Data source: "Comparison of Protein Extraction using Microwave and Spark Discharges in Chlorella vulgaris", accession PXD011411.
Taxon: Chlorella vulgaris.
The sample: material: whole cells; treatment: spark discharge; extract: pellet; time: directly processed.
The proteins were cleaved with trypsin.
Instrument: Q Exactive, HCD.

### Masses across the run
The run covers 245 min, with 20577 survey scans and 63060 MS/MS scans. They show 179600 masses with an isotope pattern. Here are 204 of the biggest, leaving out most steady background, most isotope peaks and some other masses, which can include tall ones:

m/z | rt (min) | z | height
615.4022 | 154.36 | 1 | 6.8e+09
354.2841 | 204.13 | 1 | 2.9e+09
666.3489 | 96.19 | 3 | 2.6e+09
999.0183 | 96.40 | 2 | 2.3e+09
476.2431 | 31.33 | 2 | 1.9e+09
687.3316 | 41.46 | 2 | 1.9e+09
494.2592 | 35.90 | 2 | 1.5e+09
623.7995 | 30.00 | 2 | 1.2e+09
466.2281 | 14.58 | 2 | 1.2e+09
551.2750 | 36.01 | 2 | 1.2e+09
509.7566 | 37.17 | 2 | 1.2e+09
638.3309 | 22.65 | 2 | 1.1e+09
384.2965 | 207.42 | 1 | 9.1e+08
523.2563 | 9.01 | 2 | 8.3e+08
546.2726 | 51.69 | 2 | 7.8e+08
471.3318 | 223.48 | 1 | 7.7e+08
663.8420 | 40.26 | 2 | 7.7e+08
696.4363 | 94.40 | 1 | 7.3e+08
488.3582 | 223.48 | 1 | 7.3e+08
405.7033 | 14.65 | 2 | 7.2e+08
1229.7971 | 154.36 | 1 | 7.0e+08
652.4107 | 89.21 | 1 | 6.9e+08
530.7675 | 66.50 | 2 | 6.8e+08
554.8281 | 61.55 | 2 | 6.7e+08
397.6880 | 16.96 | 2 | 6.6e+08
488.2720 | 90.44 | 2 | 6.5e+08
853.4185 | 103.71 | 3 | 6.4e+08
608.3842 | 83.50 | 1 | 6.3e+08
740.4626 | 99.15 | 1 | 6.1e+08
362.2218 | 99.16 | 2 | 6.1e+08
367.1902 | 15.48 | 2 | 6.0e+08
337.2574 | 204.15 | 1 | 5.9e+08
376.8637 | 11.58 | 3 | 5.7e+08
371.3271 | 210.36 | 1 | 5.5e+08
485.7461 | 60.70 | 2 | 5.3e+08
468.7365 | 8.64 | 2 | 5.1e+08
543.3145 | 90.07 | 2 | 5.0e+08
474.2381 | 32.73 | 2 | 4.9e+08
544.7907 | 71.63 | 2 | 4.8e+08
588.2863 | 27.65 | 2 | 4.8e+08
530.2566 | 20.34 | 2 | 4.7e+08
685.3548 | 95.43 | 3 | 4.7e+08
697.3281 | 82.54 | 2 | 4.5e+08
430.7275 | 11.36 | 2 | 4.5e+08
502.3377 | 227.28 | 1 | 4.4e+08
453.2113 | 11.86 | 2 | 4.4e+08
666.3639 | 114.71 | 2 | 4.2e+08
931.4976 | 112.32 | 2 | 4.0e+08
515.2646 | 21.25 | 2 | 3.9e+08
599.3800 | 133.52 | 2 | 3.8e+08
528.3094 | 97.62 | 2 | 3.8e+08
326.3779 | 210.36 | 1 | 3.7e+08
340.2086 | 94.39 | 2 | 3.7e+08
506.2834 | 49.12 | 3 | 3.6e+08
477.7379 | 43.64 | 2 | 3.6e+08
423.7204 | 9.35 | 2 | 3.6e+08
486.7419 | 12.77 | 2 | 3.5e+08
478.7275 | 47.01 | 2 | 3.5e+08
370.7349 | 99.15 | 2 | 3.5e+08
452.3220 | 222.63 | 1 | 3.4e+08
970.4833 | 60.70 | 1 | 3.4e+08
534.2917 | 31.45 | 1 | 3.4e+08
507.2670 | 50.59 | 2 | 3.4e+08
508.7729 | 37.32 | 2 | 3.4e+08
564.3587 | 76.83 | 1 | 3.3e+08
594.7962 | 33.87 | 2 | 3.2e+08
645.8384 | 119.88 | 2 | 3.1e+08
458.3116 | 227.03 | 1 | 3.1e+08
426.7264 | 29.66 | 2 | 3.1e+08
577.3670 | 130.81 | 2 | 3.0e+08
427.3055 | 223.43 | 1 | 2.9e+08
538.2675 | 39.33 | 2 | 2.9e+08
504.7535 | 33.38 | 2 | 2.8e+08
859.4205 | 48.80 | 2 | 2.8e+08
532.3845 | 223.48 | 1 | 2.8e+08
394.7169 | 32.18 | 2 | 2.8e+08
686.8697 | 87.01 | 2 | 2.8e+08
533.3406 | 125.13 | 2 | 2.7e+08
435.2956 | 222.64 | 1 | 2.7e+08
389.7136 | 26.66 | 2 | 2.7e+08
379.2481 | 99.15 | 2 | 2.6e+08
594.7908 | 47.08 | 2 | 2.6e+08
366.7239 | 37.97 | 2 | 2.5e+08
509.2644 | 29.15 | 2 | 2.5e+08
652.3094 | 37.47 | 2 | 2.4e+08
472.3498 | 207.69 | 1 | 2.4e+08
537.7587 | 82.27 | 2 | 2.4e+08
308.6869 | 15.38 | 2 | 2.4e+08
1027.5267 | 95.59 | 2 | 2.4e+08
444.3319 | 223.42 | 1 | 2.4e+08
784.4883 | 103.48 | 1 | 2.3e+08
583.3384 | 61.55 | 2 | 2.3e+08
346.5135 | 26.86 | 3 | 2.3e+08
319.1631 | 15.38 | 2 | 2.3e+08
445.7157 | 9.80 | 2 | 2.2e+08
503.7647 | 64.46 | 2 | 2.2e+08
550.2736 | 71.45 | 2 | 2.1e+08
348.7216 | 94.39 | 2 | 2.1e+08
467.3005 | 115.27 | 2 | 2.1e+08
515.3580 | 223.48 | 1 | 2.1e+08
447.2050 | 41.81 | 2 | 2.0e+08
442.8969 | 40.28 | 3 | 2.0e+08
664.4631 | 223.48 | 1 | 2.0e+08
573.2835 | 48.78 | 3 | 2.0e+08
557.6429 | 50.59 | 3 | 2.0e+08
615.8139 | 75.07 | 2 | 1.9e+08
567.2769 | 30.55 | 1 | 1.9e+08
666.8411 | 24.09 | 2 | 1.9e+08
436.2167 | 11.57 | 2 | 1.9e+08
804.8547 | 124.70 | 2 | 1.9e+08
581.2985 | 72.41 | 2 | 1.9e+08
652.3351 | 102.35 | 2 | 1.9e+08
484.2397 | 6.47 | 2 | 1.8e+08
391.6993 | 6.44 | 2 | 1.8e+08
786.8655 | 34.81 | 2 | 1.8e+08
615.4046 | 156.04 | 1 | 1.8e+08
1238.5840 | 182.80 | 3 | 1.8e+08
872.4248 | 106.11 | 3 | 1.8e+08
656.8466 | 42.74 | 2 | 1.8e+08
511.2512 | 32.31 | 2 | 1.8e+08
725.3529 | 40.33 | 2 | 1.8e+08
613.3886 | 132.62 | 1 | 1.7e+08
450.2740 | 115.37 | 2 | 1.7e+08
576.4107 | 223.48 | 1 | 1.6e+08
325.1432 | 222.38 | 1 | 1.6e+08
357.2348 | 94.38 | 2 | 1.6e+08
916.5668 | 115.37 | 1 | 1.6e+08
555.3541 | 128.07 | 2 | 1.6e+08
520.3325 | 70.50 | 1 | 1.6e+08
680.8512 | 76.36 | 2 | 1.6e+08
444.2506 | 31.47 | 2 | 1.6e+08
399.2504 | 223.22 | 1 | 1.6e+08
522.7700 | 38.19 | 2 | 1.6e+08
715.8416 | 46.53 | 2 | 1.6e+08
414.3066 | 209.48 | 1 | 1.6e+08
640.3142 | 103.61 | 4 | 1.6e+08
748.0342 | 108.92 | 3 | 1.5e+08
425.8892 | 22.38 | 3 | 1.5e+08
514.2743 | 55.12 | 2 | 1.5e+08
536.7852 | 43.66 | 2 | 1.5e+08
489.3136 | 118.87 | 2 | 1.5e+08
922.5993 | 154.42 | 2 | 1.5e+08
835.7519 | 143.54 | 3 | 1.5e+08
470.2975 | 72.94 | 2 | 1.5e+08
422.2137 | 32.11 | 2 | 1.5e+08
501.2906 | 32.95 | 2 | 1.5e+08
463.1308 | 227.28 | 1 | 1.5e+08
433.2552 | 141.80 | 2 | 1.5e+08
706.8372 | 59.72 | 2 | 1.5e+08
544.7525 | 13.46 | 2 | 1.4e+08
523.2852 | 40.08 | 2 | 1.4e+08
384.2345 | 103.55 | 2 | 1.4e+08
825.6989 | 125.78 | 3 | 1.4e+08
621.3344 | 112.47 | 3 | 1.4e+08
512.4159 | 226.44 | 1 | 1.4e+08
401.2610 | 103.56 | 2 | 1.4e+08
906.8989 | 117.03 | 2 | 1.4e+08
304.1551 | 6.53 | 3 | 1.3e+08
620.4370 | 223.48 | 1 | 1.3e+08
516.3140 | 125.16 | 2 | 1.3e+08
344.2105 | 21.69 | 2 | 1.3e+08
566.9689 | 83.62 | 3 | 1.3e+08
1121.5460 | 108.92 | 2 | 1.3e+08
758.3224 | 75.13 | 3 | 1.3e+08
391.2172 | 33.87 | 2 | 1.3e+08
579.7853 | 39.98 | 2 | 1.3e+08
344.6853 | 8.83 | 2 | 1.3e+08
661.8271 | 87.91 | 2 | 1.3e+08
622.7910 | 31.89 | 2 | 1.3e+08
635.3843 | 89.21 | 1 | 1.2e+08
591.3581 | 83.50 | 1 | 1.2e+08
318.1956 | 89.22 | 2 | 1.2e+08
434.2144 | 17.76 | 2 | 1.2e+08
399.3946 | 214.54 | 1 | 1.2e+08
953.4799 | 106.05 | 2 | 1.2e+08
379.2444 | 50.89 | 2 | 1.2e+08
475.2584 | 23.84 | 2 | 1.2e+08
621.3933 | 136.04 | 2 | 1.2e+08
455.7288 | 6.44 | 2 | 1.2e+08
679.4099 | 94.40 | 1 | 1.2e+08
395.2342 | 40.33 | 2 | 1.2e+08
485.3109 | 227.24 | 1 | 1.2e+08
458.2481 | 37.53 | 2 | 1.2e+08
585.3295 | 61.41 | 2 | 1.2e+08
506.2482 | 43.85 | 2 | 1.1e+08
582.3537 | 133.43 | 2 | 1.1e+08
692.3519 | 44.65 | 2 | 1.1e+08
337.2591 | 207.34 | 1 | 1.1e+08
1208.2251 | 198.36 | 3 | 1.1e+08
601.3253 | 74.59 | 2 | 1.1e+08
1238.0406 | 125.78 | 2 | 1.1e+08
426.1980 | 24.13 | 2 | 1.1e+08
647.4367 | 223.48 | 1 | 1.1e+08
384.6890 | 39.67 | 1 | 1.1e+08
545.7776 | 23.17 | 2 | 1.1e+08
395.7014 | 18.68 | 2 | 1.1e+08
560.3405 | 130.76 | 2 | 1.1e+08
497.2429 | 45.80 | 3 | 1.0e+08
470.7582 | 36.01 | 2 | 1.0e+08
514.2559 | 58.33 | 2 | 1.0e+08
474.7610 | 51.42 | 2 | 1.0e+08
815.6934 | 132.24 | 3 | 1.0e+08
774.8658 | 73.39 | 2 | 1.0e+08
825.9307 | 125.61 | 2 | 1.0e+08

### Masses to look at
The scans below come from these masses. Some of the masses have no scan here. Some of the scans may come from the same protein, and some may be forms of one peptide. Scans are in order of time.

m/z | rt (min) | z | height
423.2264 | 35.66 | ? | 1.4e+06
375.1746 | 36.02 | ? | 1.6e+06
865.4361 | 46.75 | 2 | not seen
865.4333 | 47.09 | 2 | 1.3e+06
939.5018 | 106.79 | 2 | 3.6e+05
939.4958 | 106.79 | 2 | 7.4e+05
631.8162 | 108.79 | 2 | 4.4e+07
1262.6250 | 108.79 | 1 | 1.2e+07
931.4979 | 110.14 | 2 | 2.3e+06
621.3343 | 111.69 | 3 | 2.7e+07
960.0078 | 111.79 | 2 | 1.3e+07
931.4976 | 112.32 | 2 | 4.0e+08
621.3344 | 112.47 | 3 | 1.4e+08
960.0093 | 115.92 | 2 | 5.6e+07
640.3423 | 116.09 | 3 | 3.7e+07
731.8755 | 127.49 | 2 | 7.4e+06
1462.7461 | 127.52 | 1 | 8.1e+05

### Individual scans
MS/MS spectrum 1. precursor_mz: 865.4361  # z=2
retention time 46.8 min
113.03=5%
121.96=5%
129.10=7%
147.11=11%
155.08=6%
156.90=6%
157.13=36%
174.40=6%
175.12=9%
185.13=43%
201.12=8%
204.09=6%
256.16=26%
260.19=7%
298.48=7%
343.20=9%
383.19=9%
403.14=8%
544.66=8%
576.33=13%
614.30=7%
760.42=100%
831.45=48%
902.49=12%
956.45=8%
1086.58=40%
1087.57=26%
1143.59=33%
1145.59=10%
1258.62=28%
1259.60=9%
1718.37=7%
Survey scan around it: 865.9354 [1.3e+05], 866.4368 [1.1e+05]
Fragment annotation:
- y8, 760.42
- y9, 831.45
- b2, 185.13
- y12, 1086.58
- a2, 157.13
- y13, 1143.59
- y14, 1258.62
- b3, 256.16
- y6, 576.33
- y10, 902.49
- y1, 147.11
- b4, 343.20
- int(ASED), 403.14
- y2, 260.19
- y1-H2O, 129.10
- int(GP), 155.08
Rank 1: ALASEDGPSAAPSSGTAIK
Confidence: 99%
From: Uncharacterized protein (D9Q98_002407, A0A9D4TWF2)

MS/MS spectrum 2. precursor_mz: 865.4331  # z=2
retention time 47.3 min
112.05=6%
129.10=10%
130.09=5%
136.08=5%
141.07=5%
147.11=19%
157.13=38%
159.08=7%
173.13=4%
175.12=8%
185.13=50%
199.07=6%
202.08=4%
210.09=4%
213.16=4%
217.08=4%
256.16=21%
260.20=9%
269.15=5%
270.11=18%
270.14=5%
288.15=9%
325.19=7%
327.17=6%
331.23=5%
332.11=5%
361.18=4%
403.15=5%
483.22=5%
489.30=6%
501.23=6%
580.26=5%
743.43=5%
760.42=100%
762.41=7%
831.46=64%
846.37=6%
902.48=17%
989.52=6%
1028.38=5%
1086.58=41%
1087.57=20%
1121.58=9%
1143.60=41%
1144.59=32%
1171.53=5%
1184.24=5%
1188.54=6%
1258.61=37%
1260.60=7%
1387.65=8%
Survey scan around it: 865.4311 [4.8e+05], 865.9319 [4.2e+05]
Same precursor as scan 1. The peaks in common include that scan's y1, y2, y8, y9, y10, y12, y13 and y14.
Fragment annotation:
- y8, 760.42
- y9, 831.46
- b2, 185.13
- y12, 1086.58
- y13, 1143.60
- a2, 157.13
- y14, 1258.61
- b3, 256.16
- y1, 147.11
- int(DGP), 270.11
- y10, 902.48
- y1-H2O, 129.10
- y2, 260.20
- y15, 1387.65
- int(AS), 159.08
- b4-H2O, 325.19
- y5, 489.30
- int(PSSGTA), 501.23
- int(PSAA), 327.17
- y11, 989.52
- int(SE-H2O), 199.07
- int(SED), 332.11
- y3, 331.23
- int(ASED), 403.15
- int(AS-H2O), 141.07
- y1-NH3, 130.09
- int(SE), 217.08
Rank 1: ALASEDGPSAAPSSGTAIK
Confidence: 99%
From: Uncharacterized protein (D9Q98_002407, A0A9D4TWF2)

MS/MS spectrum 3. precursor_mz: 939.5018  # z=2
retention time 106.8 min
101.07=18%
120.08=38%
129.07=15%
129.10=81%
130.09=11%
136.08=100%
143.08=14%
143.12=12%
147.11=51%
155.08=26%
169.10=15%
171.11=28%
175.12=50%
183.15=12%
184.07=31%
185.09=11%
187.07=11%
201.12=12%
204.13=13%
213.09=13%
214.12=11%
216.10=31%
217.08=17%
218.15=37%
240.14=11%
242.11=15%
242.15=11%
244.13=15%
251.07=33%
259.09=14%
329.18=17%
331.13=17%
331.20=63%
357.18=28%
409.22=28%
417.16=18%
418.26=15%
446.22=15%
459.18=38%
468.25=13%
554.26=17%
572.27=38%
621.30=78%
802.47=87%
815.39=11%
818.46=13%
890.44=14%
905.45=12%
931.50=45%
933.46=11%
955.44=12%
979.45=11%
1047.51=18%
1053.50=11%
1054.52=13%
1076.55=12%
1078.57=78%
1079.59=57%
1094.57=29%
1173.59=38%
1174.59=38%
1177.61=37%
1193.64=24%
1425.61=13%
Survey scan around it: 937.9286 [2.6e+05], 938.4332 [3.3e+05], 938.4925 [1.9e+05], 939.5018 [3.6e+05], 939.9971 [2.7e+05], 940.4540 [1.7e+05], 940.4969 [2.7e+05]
Fragment annotation: no assignments
Rank 1: no confident match

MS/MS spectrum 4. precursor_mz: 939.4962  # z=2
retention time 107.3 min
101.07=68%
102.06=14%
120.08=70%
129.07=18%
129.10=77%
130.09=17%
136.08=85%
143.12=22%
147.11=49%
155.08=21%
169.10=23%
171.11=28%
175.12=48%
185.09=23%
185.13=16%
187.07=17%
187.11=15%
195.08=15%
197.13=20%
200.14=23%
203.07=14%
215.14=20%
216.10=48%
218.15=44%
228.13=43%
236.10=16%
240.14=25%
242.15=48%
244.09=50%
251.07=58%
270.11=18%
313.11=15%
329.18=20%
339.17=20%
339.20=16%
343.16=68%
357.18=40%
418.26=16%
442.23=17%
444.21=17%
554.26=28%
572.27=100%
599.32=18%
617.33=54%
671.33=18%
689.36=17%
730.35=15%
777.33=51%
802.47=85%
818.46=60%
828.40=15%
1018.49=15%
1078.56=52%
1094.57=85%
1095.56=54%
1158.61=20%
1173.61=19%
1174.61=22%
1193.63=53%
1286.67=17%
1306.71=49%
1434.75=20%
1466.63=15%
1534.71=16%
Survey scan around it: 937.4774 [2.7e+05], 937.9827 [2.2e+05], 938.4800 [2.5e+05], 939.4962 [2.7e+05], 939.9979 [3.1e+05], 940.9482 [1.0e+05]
Fragment annotation:
- b7, 572.27
- y10, 1094.57
- y1-H2O, 129.10
- imm F, 120.08
- y8, 818.46
- y11, 1193.63
- int(GAD), 244.09
- y1, 147.11
- y12, 1306.71
- b3, 242.15
- int(SGA), 216.10
- y2, 218.15
- b4, 357.18
- b2, 171.11
- b7-H2O, 554.26
- y2-H2O, 200.14
- a2, 143.12
- a4, 329.18
- b4-H2O, 339.17
- b5, 444.21
- y1-NH3, 130.09
- y4, 418.26
- imm E, 102.06
Rank 1: LGADSGALVFEP(ox)SSLTVAK
Confidence: 65%
From: Plastocyanin (D9Q98_004717, A0A9D4YXS7), if the peptide is right

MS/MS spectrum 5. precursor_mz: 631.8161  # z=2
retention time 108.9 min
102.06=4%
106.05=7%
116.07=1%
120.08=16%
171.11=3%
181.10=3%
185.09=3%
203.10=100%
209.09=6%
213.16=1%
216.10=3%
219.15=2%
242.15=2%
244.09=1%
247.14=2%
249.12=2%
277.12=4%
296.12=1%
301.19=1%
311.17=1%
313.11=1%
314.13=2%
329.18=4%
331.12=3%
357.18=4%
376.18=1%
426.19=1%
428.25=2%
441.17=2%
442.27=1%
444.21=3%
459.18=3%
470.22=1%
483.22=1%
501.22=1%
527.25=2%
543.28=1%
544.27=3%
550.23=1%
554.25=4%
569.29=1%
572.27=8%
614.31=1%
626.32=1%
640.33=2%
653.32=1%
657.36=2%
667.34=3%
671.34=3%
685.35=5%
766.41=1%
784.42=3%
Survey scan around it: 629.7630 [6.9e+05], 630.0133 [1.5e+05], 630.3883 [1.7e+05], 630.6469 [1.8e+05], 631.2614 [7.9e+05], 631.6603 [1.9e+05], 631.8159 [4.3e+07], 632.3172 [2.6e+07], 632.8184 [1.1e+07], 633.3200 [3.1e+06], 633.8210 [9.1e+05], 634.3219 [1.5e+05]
Fragment annotation:
- y2, 203.10
- imm F, 120.08
- b7, 572.27
- y1, 106.05
- b8, 685.35
- int(FE), 277.12
- b7-H2O, 554.25
- a4, 329.18
- imm E, 102.06
- b4, 357.18
- int(GADS), 331.12
- int(SGA), 216.10
- b9, 784.42
- y2-H2O, 185.09
- b5, 444.21
- b2, 171.11
- b8-H2O, 667.34
- a7, 544.27
- y3-H2O, 314.13
- b3, 242.15
- int(VF-CO), 219.15
- int(VF), 247.14
- int(FE-CO), 249.12
- a8, 657.36
- b6-H2O, 483.22
- b9-H2O, 766.41
- int(VFE), 376.18
- int(LV), 213.16
- b6, 501.22
- int(GAD), 244.09
- b5-H2O, 426.19
Rank 1: LGADSGALVFEPS
Confidence: 99%
From: Plastocyanin (D9Q98_004717, A0A9D4YXS7)

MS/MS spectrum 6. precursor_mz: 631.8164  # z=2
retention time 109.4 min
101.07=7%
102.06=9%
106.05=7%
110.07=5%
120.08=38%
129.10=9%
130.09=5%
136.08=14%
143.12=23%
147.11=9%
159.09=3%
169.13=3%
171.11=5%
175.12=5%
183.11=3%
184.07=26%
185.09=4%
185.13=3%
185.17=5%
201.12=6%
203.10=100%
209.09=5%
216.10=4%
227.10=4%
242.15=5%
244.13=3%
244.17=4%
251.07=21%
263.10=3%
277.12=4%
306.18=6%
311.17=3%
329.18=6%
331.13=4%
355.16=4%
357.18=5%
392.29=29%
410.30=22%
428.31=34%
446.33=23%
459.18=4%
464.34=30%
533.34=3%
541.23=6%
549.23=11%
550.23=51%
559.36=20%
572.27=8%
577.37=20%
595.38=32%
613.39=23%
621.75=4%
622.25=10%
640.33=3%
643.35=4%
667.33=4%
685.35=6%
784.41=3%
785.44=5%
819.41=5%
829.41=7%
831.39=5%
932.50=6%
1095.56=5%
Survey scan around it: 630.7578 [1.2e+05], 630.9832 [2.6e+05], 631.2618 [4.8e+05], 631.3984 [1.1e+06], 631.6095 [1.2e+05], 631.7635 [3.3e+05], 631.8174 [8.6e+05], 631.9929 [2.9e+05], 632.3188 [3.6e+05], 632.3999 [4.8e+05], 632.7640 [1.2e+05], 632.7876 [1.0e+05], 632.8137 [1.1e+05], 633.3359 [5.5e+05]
The same precursor as scan 5. The peaks in common include that scan's b2, b3, b4, b7, b8, b9, y1 and y2.
Fragment annotation:
- y2, 203.10
- imm F, 120.08
- a2, 143.12
- imm E, 102.06
- b7, 572.27
- y1, 106.05
- b8, 685.35
- a4, 329.18
- b2, 171.11
- b4, 357.18
- b3, 242.15
- int(GADS), 331.13
- b8-H2O, 667.33
- y2-H2O, 185.09
- int(SGA), 216.10
- b9, 784.41
Rank 1: LGADSGALVFEPS
Confidence: 99%
From: Plastocyanin (D9Q98_004717, A0A9D4YXS7)

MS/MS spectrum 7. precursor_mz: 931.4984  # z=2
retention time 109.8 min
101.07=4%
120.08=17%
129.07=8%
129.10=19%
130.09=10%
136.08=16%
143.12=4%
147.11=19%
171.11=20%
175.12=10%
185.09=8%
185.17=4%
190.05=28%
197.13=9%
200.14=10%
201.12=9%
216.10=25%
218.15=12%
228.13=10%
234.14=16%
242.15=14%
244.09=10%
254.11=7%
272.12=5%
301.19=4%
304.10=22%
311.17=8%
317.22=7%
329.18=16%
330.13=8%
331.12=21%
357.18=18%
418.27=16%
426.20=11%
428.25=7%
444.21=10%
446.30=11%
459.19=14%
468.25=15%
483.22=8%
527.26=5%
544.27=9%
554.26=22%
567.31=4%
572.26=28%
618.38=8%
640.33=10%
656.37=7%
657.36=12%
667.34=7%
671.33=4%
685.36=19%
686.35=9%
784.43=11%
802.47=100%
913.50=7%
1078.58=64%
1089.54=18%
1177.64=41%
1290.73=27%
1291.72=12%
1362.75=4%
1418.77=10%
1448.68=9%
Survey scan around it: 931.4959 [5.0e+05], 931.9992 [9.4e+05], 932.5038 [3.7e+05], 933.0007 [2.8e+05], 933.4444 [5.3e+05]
Against scan 6, this peptide measures about 599.36 Da heavier. The peaks in common include that scan's b2, b3, b4 and b7. Moved by the same mass: that scan's y2 to 802.47 (y8 here).
Fragment annotation:
- y8, 802.47
- y10, 1078.58
- y11, 1177.64
- b7, 572.26
- y12, 1290.73
- int(SGA), 216.10
- b7-H2O, 554.26
- int(GADS), 331.12
- b2, 171.11
- y1-H2O, 129.10
- y1, 147.11
- b4, 357.18
- imm F, 120.08
- a4, 329.18
- b3, 242.15
- y2, 218.15
- b5-H2O, 426.20
- y1-NH3, 130.09
- y2-H2O, 200.14
- b5, 444.21
- int(GAD), 244.09
- y2-NH3, 201.12
- a7, 544.27
- y6, 618.38
- int(GA), 129.07
- b6-H2O, 483.22
- int(PS), 185.09
- b8-H2O, 667.34
- y9-H2O, 913.50
- y3, 317.22
- int(PSS-H2O), 254.11
- int(PSS), 272.12
- a2, 143.12
- int(GA-CO), 101.07
Rank 1: LGADSGALVFEPSSLTVAK
Confidence: 99%
From: Plastocyanin (D9Q98_004717, A0A9D4YXS7)

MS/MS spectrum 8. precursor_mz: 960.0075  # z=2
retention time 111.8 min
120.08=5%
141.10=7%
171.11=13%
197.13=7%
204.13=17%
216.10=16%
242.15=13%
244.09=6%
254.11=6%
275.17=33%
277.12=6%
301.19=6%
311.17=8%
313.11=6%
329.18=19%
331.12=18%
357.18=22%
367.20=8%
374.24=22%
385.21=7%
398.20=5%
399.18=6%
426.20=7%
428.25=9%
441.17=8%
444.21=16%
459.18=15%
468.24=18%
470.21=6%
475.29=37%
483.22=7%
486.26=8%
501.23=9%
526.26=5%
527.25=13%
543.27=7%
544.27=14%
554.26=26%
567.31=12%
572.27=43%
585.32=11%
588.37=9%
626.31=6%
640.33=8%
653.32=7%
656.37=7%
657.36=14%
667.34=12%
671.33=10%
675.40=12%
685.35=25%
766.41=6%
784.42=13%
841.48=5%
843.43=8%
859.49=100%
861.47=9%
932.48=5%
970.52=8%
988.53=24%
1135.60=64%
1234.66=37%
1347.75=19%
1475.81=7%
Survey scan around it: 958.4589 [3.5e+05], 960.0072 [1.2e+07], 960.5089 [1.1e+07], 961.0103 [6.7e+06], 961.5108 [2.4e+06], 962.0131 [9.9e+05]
Fragment annotation: no assignments
Rank 1: unidentified

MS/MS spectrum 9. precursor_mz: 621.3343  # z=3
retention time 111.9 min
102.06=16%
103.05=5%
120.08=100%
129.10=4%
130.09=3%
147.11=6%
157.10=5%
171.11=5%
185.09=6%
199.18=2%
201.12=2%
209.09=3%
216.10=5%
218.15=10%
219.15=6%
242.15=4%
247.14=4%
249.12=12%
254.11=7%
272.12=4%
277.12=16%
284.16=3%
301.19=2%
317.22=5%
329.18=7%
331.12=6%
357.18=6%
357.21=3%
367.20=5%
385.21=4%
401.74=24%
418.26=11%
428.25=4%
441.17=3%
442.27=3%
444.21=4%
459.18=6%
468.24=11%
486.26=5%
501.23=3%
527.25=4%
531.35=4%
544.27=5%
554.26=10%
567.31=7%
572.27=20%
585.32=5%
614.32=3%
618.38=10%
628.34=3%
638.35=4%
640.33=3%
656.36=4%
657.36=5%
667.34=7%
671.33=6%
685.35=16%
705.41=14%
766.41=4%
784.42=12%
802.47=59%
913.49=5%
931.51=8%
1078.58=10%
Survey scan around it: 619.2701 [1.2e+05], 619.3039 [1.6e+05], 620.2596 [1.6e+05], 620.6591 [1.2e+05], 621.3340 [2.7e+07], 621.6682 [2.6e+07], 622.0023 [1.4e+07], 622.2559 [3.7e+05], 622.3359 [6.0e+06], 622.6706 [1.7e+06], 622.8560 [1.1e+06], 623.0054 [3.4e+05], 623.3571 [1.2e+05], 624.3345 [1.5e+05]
Same neutral mass as scan 7, in a different charge state, but 2 min later. Shared peaks include scan 7's b5, b7, y1, y2, y3, y6, y8 and y10.
Fragment annotation:
- imm F, 120.08
- y8, 802.47
- y8++, 401.74
- b7, 572.27
- b8, 685.35
- imm E, 102.06
- int(FE), 277.12
- y7, 705.41
- b9, 784.42
- int(FE-CO), 249.12
- y4, 418.26
- y2, 218.15
- b7-H2O, 554.26
- y10, 1078.58
- y6, 618.38
- a4, 329.18
- int(PSS-H2O), 254.11
- b8-H2O, 667.34
- int(VF-CO), 219.15
- b4, 357.18
- y1, 147.11
- int(PS), 185.09
- int(GADS), 331.12
- int(SGA), 216.10
- int(PSSLT), 486.26
- y3, 317.22
- int(PS-CO), 157.10
- a7, 544.27
- a8, 657.36
- b2, 171.11
- int(PSSLTV), 585.32
- int(PSS), 272.12
- int(VF), 247.14
- y1-H2O, 129.10
- int(PSSL), 385.21
- y5, 531.35
- b5, 444.21
- b3, 242.15
- b9-H2O, 766.41
- y1-NH3, 130.09
- b6, 501.23
- y2-NH3, 201.12
Rank 1: LGADSGALVFEPSSLTVAK
Confidence: 99%
From: Plastocyanin (D9Q98_004717, A0A9D4YXS7)

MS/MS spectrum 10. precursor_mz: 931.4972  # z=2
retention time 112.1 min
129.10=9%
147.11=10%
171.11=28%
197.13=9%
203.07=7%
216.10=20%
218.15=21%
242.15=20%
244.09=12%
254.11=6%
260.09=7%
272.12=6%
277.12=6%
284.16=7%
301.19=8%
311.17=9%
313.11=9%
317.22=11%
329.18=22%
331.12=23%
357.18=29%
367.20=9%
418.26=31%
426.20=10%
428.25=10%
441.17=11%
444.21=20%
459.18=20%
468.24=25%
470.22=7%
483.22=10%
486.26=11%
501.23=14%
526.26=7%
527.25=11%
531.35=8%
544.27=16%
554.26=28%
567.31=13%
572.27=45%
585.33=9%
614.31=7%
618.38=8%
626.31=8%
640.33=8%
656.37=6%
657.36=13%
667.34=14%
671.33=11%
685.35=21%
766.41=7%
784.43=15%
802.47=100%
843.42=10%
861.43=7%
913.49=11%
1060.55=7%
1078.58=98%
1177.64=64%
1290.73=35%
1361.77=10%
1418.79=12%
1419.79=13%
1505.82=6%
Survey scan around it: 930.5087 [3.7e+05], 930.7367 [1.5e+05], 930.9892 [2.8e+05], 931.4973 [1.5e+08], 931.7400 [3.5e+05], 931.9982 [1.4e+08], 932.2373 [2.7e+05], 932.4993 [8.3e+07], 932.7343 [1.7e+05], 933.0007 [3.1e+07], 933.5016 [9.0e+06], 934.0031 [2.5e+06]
The same neutral mass as scan 9, at another charge and at about the same time. Recurring here: scan 9's y1, y2, y3, y4, y5, y6, y8 and y10.
Fragment annotation:
- y8, 802.47
- y10, 1078.58
- y11, 1177.64
- b7, 572.27
- y12, 1290.73
- y4, 418.26
- b4, 357.18
- b2, 171.11
- b7-H2O, 554.26
- int(GADS), 331.12
- a4, 329.18
- b8, 685.35
- y2, 218.15
- int(SGA), 216.10
- b5, 444.21
- b3, 242.15
- a7, 544.27
- b6, 501.23
- b8-H2O, 667.34
- y14 isotope, 1419.79
- a8, 657.36
- int(GAD), 244.09
- y14, 1418.79
- int(PSSLT), 486.26
- y3, 317.22
- y1, 147.11
- b5-H2O, 426.20
- b6-H2O, 483.22
- y13, 1361.77
- int(PSSLTV), 585.33
- y1-H2O, 129.10
- y5, 531.35
- y6, 618.38
- b9-H2O, 766.41
- int(DS), 203.07
- int(DSG), 260.09
- int(PSS-H2O), 254.11
- int(PSS), 272.12
- y15, 1505.82
- int(FE), 277.12
Rank 1: LGADSGALVFEPSSLTVAK
Confidence: 99%
From: Plastocyanin (D9Q98_004717, A0A9D4YXS7)

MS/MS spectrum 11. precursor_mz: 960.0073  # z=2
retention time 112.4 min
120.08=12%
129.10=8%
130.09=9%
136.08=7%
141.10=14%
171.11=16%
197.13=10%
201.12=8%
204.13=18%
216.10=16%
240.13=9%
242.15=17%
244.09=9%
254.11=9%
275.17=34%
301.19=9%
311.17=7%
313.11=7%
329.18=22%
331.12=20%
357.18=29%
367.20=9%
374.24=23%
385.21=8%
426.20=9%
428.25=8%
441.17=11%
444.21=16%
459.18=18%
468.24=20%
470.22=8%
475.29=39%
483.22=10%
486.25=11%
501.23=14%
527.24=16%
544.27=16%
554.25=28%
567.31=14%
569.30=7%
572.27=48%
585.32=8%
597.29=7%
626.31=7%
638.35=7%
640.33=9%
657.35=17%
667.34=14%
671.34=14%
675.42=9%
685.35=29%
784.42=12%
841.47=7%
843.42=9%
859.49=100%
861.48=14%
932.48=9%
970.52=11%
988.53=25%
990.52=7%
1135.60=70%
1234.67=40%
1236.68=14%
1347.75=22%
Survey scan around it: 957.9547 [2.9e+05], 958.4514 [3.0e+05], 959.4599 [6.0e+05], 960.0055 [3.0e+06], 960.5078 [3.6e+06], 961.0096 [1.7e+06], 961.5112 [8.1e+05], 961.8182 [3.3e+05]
Fragment annotation: no assignments
Rank 1: unknown

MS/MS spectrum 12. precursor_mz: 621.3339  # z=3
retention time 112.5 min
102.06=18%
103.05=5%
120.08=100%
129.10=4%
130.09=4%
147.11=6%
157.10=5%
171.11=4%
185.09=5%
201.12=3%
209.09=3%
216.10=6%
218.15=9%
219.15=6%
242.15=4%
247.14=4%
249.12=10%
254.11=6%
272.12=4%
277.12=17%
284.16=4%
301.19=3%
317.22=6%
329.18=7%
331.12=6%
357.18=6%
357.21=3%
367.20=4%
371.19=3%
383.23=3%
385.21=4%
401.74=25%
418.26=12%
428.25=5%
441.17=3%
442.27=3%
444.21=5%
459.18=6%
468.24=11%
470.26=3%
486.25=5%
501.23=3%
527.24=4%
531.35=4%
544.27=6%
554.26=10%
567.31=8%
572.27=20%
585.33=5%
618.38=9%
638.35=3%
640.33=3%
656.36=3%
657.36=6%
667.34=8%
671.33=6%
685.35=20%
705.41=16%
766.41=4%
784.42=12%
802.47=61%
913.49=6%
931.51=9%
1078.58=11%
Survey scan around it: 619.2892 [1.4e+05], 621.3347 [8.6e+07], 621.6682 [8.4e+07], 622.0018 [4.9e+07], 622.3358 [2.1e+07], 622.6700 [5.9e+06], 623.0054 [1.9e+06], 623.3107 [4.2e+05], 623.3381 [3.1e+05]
Same neutral mass as scan 10, in a different charge state and at about the same time. Recurring here: that scan's y1, y2, y3, y4, y5, y6, y8 and y10.
Fragment annotation:
- imm F, 120.08
- y8, 802.47
- y8++, 401.74
- b8, 685.35
- b7, 572.27
- imm E, 102.06
- int(FE), 277.12
- y7, 705.41
- b9, 784.42
- y4, 418.26
- y10, 1078.58
- int(FE-CO), 249.12
- b7-H2O, 554.26
- y2, 218.15
- y6, 618.38
- b8-H2O, 667.34
- a4, 329.18
- int(PSS-H2O), 254.11
- int(GADS), 331.12
- y3, 317.22
- y1, 147.11
- a8, 657.36
- b4, 357.18
- int(VF-CO), 219.15
- a7, 544.27
- int(SGA), 216.10
- int(PSSLT), 486.25
- int(PS-CO), 157.10
- int(PS), 185.09
- int(PSSLTV), 585.33
- b5, 444.21
- b2, 171.11
- y1-H2O, 129.10
- b9-H2O, 766.41
- int(VF), 247.14
- int(PSS), 272.12
- y5, 531.35
- b3, 242.15
- int(PSSL), 385.21
- y1-NH3, 130.09
- b6, 501.23
- y2-NH3, 201.12
Rank 1: LGADSGALVFEPSSLTVAK
Confidence: 99%
From: Plastocyanin (D9Q98_004717, A0A9D4YXS7)

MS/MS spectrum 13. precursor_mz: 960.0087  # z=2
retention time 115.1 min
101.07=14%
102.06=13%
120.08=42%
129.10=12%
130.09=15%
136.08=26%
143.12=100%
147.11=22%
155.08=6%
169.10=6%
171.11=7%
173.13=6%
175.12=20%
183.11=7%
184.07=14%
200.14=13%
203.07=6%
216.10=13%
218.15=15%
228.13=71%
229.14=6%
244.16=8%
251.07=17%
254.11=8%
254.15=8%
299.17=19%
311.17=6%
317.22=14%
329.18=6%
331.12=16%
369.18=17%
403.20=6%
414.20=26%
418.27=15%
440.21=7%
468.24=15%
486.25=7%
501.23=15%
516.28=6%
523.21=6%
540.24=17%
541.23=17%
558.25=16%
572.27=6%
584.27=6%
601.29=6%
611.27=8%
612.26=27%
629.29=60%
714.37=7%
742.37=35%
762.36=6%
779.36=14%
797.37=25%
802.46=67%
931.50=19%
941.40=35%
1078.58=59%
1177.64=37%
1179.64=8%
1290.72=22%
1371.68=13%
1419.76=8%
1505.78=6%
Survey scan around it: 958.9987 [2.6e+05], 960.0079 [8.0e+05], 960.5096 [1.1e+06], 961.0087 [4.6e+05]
Relative to scan 7, this peptide measures about 57.02 Da heavier. The peaks in common include scan 7's y1, y2, y3, y8, y10, y11 and y12. Moved by the same mass: that scan's b2 to 228.13, b3 to 299.17, b4 to 414.20, b5 to 501.23, b7 to 629.29.
Fragment annotation:
- a1, 143.12
- b2, 228.13
- y8, 802.46
- b7, 629.29
- y10, 1078.58
- imm F, 120.08
- y11, 1177.64
- b8, 742.37
- b4, 414.20
- y12, 1290.72
- y1, 147.11
- y9, 931.50
- b3, 299.17
- b6-H2O, 540.24
- b6, 558.25
- int(GADS), 331.12
- y4, 418.27
- y2, 218.15
- y1-NH3, 130.09
- b5, 501.23
- y3, 317.22
- a2, 200.14
- imm E, 102.06
- int(SGA), 216.10
- y1-H2O, 129.10
- b7-H2O, 611.27
- b1, 171.11
- a8, 714.37
- int(DS), 203.07
- int(SGAL), 329.18
- a7, 601.29
- b2 isotope, 229.14
Rank 1: (cam)-LGADSGALVFEPSSLTVAK
Confidence: 85%
From: Plastocyanin (D9Q98_004717, A0A9D4YXS7)

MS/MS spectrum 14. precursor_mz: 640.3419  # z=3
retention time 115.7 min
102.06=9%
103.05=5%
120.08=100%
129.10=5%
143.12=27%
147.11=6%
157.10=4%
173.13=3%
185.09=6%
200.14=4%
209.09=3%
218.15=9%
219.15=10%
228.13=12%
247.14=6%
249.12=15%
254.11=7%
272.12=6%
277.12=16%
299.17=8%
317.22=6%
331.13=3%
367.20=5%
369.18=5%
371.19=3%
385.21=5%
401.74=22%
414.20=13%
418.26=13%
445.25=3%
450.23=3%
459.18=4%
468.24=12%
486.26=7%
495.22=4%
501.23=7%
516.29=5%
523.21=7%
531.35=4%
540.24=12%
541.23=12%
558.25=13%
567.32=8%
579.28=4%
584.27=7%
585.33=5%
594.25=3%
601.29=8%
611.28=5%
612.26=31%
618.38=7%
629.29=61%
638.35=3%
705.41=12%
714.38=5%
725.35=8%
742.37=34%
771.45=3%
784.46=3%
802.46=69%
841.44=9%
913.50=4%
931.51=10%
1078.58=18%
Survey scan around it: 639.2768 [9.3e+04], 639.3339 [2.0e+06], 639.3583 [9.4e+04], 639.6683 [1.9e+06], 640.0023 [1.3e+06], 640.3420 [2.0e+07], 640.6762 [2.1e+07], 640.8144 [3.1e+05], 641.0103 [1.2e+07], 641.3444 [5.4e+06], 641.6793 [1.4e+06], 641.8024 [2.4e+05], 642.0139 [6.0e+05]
The same neutral mass as scan 13, in a different charge state. Recurring here: scan 13's b8, y1, y2, y3, y4, y8, y9 and y10.
Fragment annotation:
- imm F, 120.08
- y8, 802.46
- b7, 629.29
- b8, 742.37
- a1, 143.12
- y8++, 401.74
- y10, 1078.58
- int(FE), 277.12
- int(FE-CO), 249.12
- y4, 418.26
- b6, 558.25
- b4, 414.20
- y7, 705.41
- b2, 228.13
- b6-H2O, 540.24
- y9, 931.51
- int(VF-CO), 219.15
- imm E, 102.06
- y2, 218.15
- b9, 841.44
- a7, 601.29
- b3, 299.17
- y6, 618.38
- int(PSS-H2O), 254.11
- int(PSSLT), 486.26
- b5, 501.23
- int(VF), 247.14
- y3, 317.22
- int(PSS), 272.12
- int(PS), 185.09
- y1, 147.11
- a8, 714.38
- b7-H2O, 611.28
- y1-H2O, 129.10
- int(PSSL), 385.21
- y9-H2O, 913.50
- a2, 200.14
- int(PS-CO), 157.10
- y5, 531.35
- y8-H2O, 784.46
- int(GADS), 331.13
Rank 1: (cam)-LGADSGALVFEPSSLTVAK
Confidence: 70%
From: Plastocyanin (D9Q98_004717, A0A9D4YXS7), if the peptide is right

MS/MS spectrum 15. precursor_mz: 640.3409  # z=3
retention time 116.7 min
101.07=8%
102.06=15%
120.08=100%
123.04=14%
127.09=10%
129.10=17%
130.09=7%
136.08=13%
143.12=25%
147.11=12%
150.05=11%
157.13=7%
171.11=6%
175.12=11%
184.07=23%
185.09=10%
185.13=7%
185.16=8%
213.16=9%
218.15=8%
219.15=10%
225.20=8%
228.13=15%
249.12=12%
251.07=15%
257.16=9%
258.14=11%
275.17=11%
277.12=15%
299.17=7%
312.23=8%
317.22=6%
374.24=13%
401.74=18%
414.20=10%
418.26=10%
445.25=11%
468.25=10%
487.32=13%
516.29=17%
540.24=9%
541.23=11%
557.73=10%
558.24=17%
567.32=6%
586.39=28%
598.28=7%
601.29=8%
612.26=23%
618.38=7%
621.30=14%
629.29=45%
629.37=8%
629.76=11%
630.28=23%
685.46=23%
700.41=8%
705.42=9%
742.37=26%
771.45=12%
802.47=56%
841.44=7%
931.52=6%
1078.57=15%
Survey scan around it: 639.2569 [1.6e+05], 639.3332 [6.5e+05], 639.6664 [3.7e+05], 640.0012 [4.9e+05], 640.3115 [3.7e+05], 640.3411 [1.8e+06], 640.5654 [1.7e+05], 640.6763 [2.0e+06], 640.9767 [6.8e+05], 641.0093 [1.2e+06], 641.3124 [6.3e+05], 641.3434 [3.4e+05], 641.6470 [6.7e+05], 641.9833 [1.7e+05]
The same neutral mass as scan 13, in a different charge state, but 2 min later. The peaks in common include that scan's b8, y1, y2, y3, y4, y8, y9 and y10.
Fragment annotation:
- imm F, 120.08
- y8, 802.47
- b7, 629.29
- b8, 742.37
- a1, 143.12
- y8++, 401.74
- y1-H2O, 129.10
- b2, 228.13
- imm E, 102.06
- y10, 1078.57
- int(FE), 277.12
- y1, 147.11
- int(FE-CO), 249.12
- int(PS), 185.09
- b4, 414.20
- y4, 418.26
- int(LV), 213.16
- b6-H2O, 540.24
- y7, 705.42
- a7, 601.29
- y2, 218.15
- int(LV-CO), 185.16
- int(AL), 185.13
- int(AL-CO), 157.13
- y6, 618.38
- b3, 299.17
- b9, 841.44
- y1-NH3, 130.09
- y9, 931.52
- b1, 171.11
- y3, 317.22
Rank 1: (cam)-LGADSGALVFEPSSLTVAK
Confidence: 85%
From: Plastocyanin (D9Q98_004717, A0A9D4YXS7)

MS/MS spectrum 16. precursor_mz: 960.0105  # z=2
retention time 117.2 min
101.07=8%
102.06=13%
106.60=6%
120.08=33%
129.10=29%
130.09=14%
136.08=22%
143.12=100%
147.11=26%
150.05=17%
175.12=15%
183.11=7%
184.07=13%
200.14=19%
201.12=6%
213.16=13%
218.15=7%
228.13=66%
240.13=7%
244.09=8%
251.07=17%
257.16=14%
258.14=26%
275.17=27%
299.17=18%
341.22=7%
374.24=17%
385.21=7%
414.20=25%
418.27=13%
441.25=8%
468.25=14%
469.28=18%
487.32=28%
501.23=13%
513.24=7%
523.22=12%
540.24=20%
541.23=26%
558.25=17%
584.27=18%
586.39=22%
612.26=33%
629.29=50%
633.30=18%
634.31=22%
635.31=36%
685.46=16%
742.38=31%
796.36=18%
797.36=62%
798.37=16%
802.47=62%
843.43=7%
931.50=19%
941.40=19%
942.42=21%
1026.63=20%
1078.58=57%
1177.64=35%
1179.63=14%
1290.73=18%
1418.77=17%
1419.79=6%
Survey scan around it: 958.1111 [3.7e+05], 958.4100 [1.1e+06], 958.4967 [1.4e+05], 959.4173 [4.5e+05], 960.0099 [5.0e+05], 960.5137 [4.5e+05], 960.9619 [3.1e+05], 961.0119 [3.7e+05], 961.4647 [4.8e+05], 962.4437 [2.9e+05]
The same precursor as scan 13, but 2 min later. The peaks in common include that scan's y1, y2, y4, y8, y9, y10, y11 and y12.
Fragment annotation:
- a1, 143.12
- b2, 228.13
- y8, 802.47
- y10, 1078.58
- b7, 629.29
- y11, 1177.64
- imm F, 120.08
- b8, 742.38
- y1-H2O, 129.10
- y1, 147.11
- b4, 414.20
- b6-H2O, 540.24
- a2, 200.14
- y9, 931.50
- y12, 1290.73
- b3, 299.17
- b6, 558.25
- y14, 1418.77
- y1-NH3, 130.09
- y4, 418.27
- int(LV), 213.16
- b5, 501.23
- imm E, 102.06
- int(GAD), 244.09
- y2, 218.15
- int(GALV), 341.22
- int(PSSL), 385.21
- y2-NH3, 201.12
Rank 1: (cam)-LGADSGALVFEPSSLTVAK
Confidence: 75%
From: Plastocyanin (D9Q98_004717, A0A9D4YXS7), if the peptide is right

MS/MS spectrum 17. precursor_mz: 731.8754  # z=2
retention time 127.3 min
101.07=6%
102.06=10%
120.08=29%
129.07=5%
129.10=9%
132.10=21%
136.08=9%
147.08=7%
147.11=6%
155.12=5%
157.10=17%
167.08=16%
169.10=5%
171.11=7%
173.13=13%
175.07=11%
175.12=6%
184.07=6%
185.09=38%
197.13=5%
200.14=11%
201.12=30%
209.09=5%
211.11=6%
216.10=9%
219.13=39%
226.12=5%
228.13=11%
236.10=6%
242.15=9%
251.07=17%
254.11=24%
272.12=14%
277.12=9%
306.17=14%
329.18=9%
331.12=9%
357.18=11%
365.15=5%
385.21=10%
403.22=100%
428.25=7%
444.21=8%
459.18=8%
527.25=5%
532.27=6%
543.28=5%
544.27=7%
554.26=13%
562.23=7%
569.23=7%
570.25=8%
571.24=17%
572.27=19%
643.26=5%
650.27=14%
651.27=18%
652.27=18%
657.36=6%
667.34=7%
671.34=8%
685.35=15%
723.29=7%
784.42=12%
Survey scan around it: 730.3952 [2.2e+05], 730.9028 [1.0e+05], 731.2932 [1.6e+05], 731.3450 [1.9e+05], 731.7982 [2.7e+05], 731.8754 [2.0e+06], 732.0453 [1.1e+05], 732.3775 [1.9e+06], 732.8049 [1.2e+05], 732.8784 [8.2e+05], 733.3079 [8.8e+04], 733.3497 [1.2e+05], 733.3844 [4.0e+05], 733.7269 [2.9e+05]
Relative to scan 6, the neutral mass is about 200.12 Da heavier. Recurring here: scan 6's b2, b3, b4, b7, b8 and b9. Moved by the same mass: that scan's y1 to 306.17 (y3 here), y2 to 403.22 (y4 here).
Fragment annotation:
- y4, 403.22
- y2, 219.13
- int(PS), 185.09
- y2-H2O, 201.12
- imm F, 120.08
- int(PSS-H2O), 254.11
- y1, 132.10
- b7, 572.27
- int(PS-CO), 157.10
- int(PS-H2O), 167.08
- b8, 685.35
- int(PSS), 272.12
- y3, 306.17
- b7-H2O, 554.26
- b9, 784.42
- int(SS), 175.07
- b4, 357.18
- y4-H2O, 385.21
- imm E, 102.06
- a4, 329.18
- int(SGA), 216.10
- b3, 242.15
- int(FE), 277.12
- int(GADS), 331.12
- b5, 444.21
- b8-H2O, 667.34
- a7, 544.27
- b2, 171.11
- int(SS-CO), 147.08
- int(GA-CO), 101.07
- y5, 532.27
- a8, 657.36
- int(GA), 129.07
Rank 1: LGADSGALVFEPSSL
Confidence: 99%
From: Plastocyanin (D9Q98_004717, A0A9D4YXS7)

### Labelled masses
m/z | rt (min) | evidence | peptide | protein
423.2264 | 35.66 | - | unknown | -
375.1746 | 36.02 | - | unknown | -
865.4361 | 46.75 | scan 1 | ALASEDGPSAAPSSGTAIK | Uncharacterized protein (A0A9D4TWF2)
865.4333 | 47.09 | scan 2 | ALASEDGPSAAPSSGTAIK | Uncharacterized protein (A0A9D4TWF2)
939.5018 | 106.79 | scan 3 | unknown | -
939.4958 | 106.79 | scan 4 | LGADSGALVFEP(ox)SSLTVAK (uncertain) | Plastocyanin (A0A9D4YXS7), if the peptide is right
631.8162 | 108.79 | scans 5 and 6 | LGADSGALVFEPS | Plastocyanin (A0A9D4YXS7)
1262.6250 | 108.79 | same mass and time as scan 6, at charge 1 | LGADSGALVFEPS | Plastocyanin (A0A9D4YXS7)
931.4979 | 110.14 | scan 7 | LGADSGALVFEPSSLTVAK | Plastocyanin (A0A9D4YXS7)
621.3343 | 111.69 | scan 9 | LGADSGALVFEPSSLTVAK | Plastocyanin (A0A9D4YXS7)
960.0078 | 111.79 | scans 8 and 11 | unknown | -
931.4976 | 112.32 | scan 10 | LGADSGALVFEPSSLTVAK | Plastocyanin (A0A9D4YXS7)
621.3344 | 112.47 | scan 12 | LGADSGALVFEPSSLTVAK | Plastocyanin (A0A9D4YXS7)
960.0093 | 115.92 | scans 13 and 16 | (cam)-LGADSGALVFEPSSLTVAK | Plastocyanin (A0A9D4YXS7)
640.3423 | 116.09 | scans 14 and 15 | (cam)-LGADSGALVFEPSSLTVAK | Plastocyanin (A0A9D4YXS7)
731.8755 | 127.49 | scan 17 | LGADSGALVFEPSSL | Plastocyanin (A0A9D4YXS7)
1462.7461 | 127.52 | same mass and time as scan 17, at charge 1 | LGADSGALVFEPSSL | Plastocyanin (A0A9D4YXS7)

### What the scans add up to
- Scans 5, 6, 7, 9, 10, 12, 13, 15 and 17: 3 peptides of Plastocyanin (D9Q98_004717, A0A9D4YXS7). These scans cover residues 55-73 of its 147 residues. Scans 4, 14 and 16 may belong here too.